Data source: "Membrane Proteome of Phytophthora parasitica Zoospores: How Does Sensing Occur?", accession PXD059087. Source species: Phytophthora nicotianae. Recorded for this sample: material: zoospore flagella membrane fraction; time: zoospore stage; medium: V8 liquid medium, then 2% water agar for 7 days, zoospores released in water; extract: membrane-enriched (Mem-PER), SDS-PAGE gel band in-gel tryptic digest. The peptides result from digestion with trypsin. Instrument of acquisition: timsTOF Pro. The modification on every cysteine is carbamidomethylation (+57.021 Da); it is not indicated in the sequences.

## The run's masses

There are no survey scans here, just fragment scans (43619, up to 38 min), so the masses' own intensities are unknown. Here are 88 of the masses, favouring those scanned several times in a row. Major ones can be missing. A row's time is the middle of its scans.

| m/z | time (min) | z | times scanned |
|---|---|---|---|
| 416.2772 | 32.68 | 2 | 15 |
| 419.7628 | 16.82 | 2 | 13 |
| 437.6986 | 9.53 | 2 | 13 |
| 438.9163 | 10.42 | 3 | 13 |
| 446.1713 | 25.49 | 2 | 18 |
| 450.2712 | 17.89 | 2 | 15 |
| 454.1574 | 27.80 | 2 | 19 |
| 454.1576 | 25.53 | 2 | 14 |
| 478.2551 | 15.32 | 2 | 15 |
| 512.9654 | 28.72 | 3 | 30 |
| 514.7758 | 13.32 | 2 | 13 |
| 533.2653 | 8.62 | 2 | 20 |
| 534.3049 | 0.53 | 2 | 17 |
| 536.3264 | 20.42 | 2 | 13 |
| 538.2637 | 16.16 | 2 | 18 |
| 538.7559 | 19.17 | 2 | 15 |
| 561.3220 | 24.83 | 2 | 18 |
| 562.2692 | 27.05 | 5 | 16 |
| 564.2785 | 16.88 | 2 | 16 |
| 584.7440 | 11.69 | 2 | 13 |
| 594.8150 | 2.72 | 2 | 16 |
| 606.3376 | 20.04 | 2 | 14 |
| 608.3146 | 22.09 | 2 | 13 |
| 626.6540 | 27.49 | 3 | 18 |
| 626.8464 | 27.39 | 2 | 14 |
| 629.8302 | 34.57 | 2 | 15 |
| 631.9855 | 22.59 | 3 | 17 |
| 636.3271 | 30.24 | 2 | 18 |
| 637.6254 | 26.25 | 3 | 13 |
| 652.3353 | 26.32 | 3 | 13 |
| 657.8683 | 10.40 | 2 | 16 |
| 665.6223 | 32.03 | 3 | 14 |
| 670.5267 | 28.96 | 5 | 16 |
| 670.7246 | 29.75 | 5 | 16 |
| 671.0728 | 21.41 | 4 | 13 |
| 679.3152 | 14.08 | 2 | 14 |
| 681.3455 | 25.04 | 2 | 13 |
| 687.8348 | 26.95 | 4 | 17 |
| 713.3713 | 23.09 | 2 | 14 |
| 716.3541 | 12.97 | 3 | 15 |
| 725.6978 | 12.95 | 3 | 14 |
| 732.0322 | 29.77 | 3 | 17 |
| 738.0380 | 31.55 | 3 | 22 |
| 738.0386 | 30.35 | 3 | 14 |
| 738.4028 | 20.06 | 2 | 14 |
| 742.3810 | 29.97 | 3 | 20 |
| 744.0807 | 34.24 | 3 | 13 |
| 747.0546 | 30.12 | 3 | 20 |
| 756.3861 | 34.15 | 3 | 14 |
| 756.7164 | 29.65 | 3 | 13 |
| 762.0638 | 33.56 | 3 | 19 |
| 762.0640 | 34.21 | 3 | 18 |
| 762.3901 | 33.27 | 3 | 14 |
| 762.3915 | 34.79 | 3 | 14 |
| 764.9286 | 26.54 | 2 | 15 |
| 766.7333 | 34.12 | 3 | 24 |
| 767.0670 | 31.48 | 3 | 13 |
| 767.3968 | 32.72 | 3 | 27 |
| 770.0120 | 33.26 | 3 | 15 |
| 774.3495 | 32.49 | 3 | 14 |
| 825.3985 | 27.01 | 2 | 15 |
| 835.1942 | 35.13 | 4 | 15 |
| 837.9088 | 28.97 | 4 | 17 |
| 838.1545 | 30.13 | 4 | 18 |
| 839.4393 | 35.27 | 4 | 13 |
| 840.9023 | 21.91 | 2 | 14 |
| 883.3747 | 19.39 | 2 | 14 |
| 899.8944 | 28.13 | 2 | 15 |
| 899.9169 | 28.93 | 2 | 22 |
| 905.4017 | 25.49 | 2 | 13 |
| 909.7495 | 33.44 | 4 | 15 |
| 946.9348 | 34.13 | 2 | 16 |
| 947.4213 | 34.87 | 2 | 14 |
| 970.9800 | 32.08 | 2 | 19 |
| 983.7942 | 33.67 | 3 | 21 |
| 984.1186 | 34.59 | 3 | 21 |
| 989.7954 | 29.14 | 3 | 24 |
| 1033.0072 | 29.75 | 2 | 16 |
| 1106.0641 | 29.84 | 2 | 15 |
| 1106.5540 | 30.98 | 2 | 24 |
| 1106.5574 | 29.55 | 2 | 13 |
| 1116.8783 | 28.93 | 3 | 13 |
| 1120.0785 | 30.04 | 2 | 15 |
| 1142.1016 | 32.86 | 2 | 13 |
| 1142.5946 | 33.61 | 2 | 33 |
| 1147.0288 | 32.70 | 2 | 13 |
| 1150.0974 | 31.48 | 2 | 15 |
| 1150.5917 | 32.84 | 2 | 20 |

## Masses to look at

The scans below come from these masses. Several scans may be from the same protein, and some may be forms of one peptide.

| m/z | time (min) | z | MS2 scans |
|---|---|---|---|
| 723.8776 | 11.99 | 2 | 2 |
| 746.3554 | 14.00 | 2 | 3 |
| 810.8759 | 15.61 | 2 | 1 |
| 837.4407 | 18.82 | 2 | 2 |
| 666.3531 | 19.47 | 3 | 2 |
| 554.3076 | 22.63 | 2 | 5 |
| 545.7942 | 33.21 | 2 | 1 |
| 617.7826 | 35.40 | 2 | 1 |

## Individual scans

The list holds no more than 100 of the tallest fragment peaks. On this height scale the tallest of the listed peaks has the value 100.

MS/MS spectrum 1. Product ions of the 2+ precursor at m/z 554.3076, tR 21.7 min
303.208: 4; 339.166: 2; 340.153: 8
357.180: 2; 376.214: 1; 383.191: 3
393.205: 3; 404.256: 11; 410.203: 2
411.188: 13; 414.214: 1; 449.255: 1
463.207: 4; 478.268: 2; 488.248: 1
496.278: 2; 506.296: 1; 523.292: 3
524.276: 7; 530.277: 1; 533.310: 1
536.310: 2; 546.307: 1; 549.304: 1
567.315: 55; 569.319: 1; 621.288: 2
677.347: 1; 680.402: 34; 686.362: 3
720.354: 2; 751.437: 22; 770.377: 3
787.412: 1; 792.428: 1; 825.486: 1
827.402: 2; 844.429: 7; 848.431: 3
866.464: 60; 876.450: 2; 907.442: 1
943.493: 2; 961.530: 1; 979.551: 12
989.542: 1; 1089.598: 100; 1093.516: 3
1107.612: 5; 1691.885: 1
Assignments: 303.208 = y3 | 404.256 = y4 | 567.315 = y5 | 680.402 = y6 | 751.437 = y7 | 866.464 = y8 | 979.551 = y9 | 357.180 = b3 | 549.304 = y5-H2O | 961.530 = y9-H2O | 339.166 = b3-H2O | 340.153 = b3-NH3 | 410.203 = b4-H2O | 411.188 = b4-NH3 | 523.292 = b5-H2O | 524.276 = b5-NH3 | 686.362 = b6-H2O | 787.412 = b7-H2O | 844.429 = b8-H2O | 943.493 = b9-H2O | 1107.612 = precursor
Possible sequences:
* QLDAIYTGVK [0.99]
Source protein: H-or Na-translocating F-type (AM587_10017176, A0A0W8C8Y5)

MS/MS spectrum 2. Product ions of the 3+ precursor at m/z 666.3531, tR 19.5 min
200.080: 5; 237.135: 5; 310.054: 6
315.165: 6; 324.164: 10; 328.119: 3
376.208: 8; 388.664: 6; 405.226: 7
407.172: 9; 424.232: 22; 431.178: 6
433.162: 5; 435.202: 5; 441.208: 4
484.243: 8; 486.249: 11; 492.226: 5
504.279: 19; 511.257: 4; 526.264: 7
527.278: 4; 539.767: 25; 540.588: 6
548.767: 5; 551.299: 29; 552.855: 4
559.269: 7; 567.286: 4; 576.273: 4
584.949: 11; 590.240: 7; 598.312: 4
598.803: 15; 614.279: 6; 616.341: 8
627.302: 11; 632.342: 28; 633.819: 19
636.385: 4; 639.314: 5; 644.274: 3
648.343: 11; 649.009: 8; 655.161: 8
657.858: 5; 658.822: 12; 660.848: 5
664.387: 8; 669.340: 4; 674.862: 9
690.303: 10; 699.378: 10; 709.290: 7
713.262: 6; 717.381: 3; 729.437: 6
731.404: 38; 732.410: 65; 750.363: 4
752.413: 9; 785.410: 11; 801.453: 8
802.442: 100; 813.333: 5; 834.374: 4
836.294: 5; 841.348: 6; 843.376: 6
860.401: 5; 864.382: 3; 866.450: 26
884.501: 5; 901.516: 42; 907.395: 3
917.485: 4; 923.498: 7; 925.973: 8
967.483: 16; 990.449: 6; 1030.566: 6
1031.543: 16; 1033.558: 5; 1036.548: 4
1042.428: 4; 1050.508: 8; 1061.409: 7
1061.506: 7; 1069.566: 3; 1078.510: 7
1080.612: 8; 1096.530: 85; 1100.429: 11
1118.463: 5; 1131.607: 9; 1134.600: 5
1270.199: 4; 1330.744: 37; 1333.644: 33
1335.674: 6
Assignments: 504.279 = y4 | 632.342 = y5 | 731.404 = y6 | 802.442 = y7 | 901.516 = y8 | 1030.566 = y9 | 1131.607 = y10 | 1333.644 = y12 | 237.135 = b2 | 324.164 = b3 | 551.299 = b5 | 664.387 = b6 | 376.208 = b7²⁺ | 866.450 = b8 | 967.483 = b9 | 484.243 = b9²⁺ | 1096.530 = b10 | 548.767 = b10²⁺ | 598.312 = b11²⁺ | 633.819 = b12²⁺ | 925.973 = b17²⁺ | 785.410 = y7-NH3 | 884.501 = y8-NH3 | 658.822 = y12-NH3²⁺ | 405.226 = b4-H2O | 1078.510 = b10-H2O | 539.767 = b10-H2O²⁺ | 636.385 = a6 | 315.165 = internal SVQ
Possible sequences:
* HVSVQISDTEVAVQQQTK [0.99]
Source protein: H-or Na-translocating F-type (AM587_10017176, A0A0W8C8Y5)

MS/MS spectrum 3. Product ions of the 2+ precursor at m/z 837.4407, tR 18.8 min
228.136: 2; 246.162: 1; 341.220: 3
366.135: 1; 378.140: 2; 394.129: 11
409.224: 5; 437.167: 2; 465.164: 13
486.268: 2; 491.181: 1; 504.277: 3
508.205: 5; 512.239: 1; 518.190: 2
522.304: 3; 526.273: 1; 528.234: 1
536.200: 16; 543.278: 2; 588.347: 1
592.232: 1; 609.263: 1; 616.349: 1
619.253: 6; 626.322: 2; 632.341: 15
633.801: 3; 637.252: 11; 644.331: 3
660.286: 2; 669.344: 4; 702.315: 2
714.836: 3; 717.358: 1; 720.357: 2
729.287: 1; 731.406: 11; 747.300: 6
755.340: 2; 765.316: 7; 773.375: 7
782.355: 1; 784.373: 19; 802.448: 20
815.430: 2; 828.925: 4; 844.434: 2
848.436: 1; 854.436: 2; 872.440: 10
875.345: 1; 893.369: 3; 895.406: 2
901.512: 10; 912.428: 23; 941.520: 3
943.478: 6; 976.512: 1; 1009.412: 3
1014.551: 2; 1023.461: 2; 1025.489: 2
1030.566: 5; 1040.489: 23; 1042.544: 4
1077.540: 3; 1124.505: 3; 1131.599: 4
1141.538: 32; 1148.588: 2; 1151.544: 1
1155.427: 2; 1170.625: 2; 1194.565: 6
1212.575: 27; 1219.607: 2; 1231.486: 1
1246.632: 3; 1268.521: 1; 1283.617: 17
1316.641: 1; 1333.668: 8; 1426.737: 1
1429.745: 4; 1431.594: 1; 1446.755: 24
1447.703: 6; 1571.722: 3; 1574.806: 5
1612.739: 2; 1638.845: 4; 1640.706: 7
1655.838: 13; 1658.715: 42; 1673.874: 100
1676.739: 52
Against scan 2, the neutral mass is about 323.17 Da lighter. Shared peaks include that scan's y4, y5, y6, y7, y8, y9, y10 and y12. Moved by the same mass: scan 2's b6 to 341.220 (b3 here), b8 to 543.278 (b5 here), b10 to 773.375 (b7 here).
Assignments: 504.277 = y4 | 632.341 = y5 | 731.406 = y6 | 802.448 = y7 | 901.512 = y8 | 1030.566 = y9 | 1131.599 = y10 | 1246.632 = y11 | 1333.668 = y12 | 1446.755 = y13 | 1574.806 = y14 | 228.136 = b2 | 341.220 = b3 | 543.278 = b5 | 644.331 = b6 | 773.375 = b7 | 872.440 = b8 | 943.478 = b9 | 1042.544 = b10 | 1170.625 = b11 | 1426.737 = b13 | 486.268 = y4-H2O | 1316.641 = y12-NH3 | 1429.745 = y13-NH3 | 626.322 = b6-H2O | 854.436 = b8-H2O | 1014.551 = a10 | 828.925 = precursor-NH3²⁺ | 1673.874 = precursor
Possible sequences:
* VQISDTEVAVQQQTK [0.99]
Source protein: H-or Na-translocating F-type (AM587_10017176, A0A0W8C8Y5)

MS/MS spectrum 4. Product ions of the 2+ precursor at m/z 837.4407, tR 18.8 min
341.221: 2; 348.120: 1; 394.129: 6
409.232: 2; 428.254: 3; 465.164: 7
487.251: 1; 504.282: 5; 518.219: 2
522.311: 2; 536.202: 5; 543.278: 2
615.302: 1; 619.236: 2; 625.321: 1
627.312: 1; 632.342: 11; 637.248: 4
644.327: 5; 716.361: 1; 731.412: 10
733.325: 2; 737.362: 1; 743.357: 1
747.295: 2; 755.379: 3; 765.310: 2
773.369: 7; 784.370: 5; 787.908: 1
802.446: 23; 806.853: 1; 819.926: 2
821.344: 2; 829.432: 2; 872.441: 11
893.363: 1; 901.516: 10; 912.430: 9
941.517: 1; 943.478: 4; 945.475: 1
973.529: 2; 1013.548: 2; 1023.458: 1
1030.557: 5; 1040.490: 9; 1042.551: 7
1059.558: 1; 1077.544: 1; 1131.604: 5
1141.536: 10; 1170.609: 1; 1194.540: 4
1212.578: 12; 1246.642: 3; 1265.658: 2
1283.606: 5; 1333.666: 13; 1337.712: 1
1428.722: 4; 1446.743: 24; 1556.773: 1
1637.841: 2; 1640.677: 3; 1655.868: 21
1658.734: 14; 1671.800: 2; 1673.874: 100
Same precursor as scan 3 and at about the same time. Recurring here: scan 3's y6, y7, y8, y9, y10, y11, y12 and y13.
Assignments: 504.282 = y4 | 632.342 = y5 | 731.412 = y6 | 802.446 = y7 | 901.516 = y8 | 1030.557 = y9 | 1131.604 = y10 | 1246.642 = y11 | 1333.666 = y12 | 1446.743 = y13 | 787.908 = y14²⁺ | 341.221 = b3 | 428.254 = b4 | 543.278 = b5 | 644.327 = b6 | 773.369 = b7 | 872.441 = b8 | 943.478 = b9 | 1042.551 = b10 | 1170.609 = b11 | 487.251 = y4-NH3 | 1428.722 = y13-H2O | 627.312 = b6-NH3 | 1673.874 = precursor
Possible sequences:
* VQISDTEVAVQQQTK [0.99]
Source protein: H-or Na-translocating F-type (AM587_10017176, A0A0W8C8Y5)

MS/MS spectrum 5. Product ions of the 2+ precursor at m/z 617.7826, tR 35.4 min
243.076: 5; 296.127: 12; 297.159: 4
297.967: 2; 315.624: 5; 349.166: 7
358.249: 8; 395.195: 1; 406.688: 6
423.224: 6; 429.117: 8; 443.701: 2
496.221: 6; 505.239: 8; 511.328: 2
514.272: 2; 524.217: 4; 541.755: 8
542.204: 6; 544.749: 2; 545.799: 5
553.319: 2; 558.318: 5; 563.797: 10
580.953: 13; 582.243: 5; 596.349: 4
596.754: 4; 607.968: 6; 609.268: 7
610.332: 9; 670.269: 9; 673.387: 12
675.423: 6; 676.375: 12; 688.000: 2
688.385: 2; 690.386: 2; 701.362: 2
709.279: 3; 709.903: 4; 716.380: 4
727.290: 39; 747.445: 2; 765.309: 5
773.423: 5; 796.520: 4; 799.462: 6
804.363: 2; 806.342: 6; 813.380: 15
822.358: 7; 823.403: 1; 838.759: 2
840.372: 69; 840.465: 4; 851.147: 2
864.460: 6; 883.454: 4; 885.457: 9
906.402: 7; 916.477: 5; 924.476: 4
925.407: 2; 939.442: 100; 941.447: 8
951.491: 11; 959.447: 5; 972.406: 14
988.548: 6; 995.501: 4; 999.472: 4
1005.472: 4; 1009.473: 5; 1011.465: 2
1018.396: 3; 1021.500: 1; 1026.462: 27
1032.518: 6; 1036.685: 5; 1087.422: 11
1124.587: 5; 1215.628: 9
Assignments: no assignments
Possible sequences: unknown

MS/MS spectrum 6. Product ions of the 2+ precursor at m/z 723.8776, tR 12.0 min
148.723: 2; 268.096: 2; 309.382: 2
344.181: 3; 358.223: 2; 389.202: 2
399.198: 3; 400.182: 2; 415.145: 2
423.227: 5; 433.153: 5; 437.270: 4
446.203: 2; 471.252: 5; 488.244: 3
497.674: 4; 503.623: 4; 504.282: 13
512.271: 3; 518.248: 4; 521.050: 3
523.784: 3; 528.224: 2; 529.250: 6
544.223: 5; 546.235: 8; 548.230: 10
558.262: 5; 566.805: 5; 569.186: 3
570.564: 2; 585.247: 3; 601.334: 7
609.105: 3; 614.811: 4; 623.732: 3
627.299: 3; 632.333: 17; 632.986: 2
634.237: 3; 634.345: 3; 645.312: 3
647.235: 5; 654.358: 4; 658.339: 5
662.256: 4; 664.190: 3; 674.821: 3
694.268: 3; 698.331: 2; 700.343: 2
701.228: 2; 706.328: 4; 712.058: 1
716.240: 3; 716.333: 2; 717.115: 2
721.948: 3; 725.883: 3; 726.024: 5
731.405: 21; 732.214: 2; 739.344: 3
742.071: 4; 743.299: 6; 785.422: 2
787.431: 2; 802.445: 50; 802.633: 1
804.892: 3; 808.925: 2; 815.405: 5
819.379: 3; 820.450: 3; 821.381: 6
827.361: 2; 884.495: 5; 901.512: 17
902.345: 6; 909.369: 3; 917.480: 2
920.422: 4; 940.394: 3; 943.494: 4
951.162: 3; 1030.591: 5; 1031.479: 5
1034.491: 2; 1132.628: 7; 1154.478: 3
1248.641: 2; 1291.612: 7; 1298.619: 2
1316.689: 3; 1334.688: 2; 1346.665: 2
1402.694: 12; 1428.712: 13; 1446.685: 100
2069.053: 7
Relative to scan 3, the neutral mass is about 227.13 Da lighter. Shared peaks include scan 3's y4, y5, y6, y7 and y8. Shifted by that mass: that scan's b7 to 546.235 (b5 here), b8 to 645.312 (b6 here), b10 to 815.405 (b8 here).
Assignments: 504.282 = y4 | 632.333 = y5 | 731.405 = y6 | 802.445 = y7 | 901.512 = y8 | 546.235 = b5 | 645.312 = b6 | 716.333 = b7 | 815.405 = b8 | 785.422 = y7-NH3 | 884.495 = y8-NH3 | 614.811 = y11-H2O²⁺ | 658.339 = y12-H2O²⁺ | 528.224 = b5-H2O | 627.299 = b6-H2O | 698.331 = b7-H2O | 518.248 = a5
Possible sequences:
* ISDTEVAVQQQTK [0.70]
Source protein: H-or Na-translocating F-type (AM587_10017176, A0A0W8C8Y5), if the peptide is right

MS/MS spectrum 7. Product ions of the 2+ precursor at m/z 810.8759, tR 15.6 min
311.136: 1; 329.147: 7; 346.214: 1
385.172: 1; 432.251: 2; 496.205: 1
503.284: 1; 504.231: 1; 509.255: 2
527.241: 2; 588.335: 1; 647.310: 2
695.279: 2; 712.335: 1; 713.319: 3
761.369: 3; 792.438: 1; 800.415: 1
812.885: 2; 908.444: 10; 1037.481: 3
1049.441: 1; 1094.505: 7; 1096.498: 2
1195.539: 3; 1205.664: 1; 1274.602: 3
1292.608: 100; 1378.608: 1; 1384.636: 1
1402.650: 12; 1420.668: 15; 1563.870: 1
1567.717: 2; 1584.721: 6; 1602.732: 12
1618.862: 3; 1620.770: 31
Assignments: 432.251 = y4 | 503.284 = y5 | 761.369 = y7 | 908.444 = y8 | 1037.481 = y9 | 1094.505 = y10 | 1195.539 = y11 | 1292.608 = y12 | 1420.668 = y13 | 329.147 = b3 | 527.241 = b5 | 713.319 = b7 | 1274.602 = y12-H2O | 1402.650 = y13-H2O | 311.136 = b3-H2O | 385.172 = internal PTGE
Possible sequences:
* EAQPTGEFEEASTPK [0.99]
Source protein: H-or Na-translocating F-type (AM587_10017176, A0A0W8C8Y5)

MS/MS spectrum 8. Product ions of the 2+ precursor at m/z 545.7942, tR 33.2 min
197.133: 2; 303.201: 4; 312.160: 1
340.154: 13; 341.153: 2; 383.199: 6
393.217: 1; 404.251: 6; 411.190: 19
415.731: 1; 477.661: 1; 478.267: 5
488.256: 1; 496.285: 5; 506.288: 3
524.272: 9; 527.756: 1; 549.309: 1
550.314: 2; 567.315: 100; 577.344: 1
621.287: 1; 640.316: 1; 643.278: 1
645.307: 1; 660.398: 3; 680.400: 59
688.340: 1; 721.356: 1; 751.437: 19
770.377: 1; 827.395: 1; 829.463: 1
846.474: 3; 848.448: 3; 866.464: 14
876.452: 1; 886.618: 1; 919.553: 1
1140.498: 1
Compared with scan 1, the neutral mass is about 17.03 Da lighter. The peaks in common include scan 1's y3, y4, y5, y6, y7 and y8. Shifted by that mass: that scan's b3 to 340.154.
Assignments: 303.201 = y3 | 404.251 = y4 | 567.315 = y5 | 680.400 = y6 | 751.437 = y7 | 866.464 = y8 | 340.154 = b3 | 411.190 = b4 | 524.272 = b5 | 549.309 = y5-H2O | 848.448 = y8-H2O | 770.377 = b7-H2O | 827.395 = b8-H2O | 312.160 = a3
Possible sequences:
* [Gln->pyro-Glu]-QLDAIYTGVK [0.99]
Source protein: H-or Na-translocating F-type (AM587_10017176, A0A0W8C8Y5)

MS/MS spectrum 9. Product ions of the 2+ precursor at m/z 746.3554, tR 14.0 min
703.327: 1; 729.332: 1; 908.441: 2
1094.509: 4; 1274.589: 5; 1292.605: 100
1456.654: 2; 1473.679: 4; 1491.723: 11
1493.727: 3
Compared with scan 7, the neutral mass is about 129.04 Da lighter. Recurring here: that scan's y8, y10 and y12.
Assignments: 908.441 = y8 | 1094.509 = y10 | 1292.605 = y12 | 1274.589 = y12-H2O
Possible sequences:
* AQPTGEFEEASTPK [0.60]
Source protein: H-or Na-translocating F-type (AM587_10017176, A0A0W8C8Y5), if the peptide is right

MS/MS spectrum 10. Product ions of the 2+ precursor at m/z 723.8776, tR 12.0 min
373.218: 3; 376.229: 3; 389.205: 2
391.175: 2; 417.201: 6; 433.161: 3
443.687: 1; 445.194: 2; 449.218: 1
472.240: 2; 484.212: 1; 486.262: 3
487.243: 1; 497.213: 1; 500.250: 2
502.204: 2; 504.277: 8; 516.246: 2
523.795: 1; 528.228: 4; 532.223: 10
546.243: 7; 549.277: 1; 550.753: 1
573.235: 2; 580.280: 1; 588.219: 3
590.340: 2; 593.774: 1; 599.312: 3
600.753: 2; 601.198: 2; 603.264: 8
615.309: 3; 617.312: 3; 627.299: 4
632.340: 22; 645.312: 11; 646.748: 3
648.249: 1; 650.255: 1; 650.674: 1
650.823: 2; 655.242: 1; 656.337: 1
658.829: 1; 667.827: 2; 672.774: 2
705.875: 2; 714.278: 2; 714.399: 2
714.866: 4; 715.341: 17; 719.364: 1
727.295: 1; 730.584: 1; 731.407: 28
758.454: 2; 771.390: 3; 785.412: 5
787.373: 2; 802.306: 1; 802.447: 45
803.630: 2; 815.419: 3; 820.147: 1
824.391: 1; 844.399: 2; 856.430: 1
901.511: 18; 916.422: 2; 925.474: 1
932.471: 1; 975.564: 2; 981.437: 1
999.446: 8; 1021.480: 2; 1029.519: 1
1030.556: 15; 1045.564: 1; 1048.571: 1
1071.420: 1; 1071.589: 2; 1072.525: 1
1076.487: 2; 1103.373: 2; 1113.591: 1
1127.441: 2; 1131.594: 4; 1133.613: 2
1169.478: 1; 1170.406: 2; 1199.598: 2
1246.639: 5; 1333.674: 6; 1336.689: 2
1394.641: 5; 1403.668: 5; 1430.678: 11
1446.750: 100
Relative to scan 3, the neutral mass is about 227.13 Da lighter. Recurring here: that scan's y5, y6, y7, y8, y9, y10, y11 and y12. Shifted by that mass: scan 3's b6 to 417.201 (b4 here), b7 to 546.243 (b5 here), b8 to 645.312 (b6 here), b10 to 815.419 (b8 here), b13 to 1199.598 (b11 here).
Assignments: 504.277 = y4 | 632.340 = y5 | 731.407 = y6 | 802.447 = y7 | 901.511 = y8 | 1030.556 = y9 | 1131.594 = y10 | 1246.639 = y11 | 1333.674 = y12 | 417.201 = b4 | 546.243 = b5 | 645.312 = b6 | 815.419 = b8 | 1199.598 = b11 | 615.309 = y5-NH3 | 785.412 = y7-NH3 | 1113.591 = y10-H2O | 658.829 = y12-NH3²⁺ | 528.228 = b5-H2O | 627.299 = b6-H2O | 925.474 = b9-H2O | 389.205 = a4 | 714.866 = precursor-H2O²⁺ | 1446.750 = precursor | 433.161 = internal SDTE | 445.194 = internal DTEV
Possible sequences:
* ISDTEVAVQQQTK [0.99]
Source protein: H-or Na-translocating F-type (AM587_10017176, A0A0W8C8Y5)

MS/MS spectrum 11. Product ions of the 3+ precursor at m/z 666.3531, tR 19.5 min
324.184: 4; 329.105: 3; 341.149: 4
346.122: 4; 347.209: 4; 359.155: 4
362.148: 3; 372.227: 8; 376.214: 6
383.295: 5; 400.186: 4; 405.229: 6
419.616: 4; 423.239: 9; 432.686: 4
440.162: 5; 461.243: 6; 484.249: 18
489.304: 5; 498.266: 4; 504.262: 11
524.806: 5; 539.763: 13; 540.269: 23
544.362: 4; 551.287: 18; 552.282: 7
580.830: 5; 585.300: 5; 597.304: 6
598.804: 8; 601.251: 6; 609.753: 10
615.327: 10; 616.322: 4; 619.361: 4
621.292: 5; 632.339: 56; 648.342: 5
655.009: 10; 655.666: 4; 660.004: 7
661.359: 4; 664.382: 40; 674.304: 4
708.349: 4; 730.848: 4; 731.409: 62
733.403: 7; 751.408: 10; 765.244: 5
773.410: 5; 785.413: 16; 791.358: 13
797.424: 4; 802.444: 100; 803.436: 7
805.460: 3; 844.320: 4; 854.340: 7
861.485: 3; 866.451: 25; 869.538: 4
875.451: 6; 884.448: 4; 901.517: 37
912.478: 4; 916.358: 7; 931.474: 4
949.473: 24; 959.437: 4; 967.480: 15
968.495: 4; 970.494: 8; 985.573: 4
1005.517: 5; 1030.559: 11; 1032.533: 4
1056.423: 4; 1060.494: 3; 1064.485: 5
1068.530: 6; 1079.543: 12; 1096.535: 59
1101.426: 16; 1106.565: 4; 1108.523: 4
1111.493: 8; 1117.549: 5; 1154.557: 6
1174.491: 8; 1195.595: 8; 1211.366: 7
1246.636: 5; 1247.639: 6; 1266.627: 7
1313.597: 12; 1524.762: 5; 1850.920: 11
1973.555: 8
Same precursor as scan 2 and at about the same time. Recurring here: that scan's b9, b9²⁺, b10, y5, y6, y7, y8 and y9.
Assignments: 376.214 = y3 | 632.339 = y5 | 731.409 = y6 | 802.444 = y7 | 901.517 = y8 | 1030.559 = y9 | 1246.636 = y11 | 423.239 = b4 | 551.287 = b5 | 664.382 = b6 | 751.408 = b7 | 866.451 = b8 | 967.480 = b9 | 484.249 = b9²⁺ | 1096.535 = b10 | 1195.595 = b11 | 1266.627 = b12 | 875.451 = b16²⁺ | 1850.920 = b17 | 785.413 = y7-NH3 | 405.229 = b4-H2O | 324.184 = b6-NH3²⁺ | 733.403 = b7-H2O | 949.473 = b9-H2O | 539.763 = b10-H2O²⁺ | 1247.639 = y11+i
Possible sequences:
* HVSVQISDTEVAVQQQTK [0.99]
Source protein: H-or Na-translocating F-type (AM587_10017176, A0A0W8C8Y5)

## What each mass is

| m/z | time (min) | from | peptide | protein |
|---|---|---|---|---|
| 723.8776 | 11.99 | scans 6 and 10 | ISDTEVAVQQQTK | H-or Na-translocating F-type (A0A0W8C8Y5) |
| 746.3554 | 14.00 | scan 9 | AQPTGEFEEASTPK (uncertain) | H-or Na-translocating F-type (A0A0W8C8Y5), if the peptide is right |
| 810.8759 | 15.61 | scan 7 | EAQPTGEFEEASTPK | H-or Na-translocating F-type (A0A0W8C8Y5) |
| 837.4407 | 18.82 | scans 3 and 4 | VQISDTEVAVQQQTK | H-or Na-translocating F-type (A0A0W8C8Y5) |
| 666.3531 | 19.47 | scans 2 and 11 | HVSVQISDTEVAVQQQTK | H-or Na-translocating F-type (A0A0W8C8Y5) |
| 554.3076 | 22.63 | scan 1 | QLDAIYTGVK | H-or Na-translocating F-type (A0A0W8C8Y5) |
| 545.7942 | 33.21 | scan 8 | [Gln->pyro-Glu]-QLDAIYTGVK | H-or Na-translocating F-type (A0A0W8C8Y5) |
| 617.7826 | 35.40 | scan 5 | unlabelled | - |

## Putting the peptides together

- Scans 1, 2, 3, 4, 7, 8, 10 and 11: 5 peptides of H-or Na-translocating F-type (AM587_10017176, A0A0W8C8Y5). These scans cover residues 9-23, 38-47 and 69-86 of its 118 residues. Scans 6 and 9 may belong here too.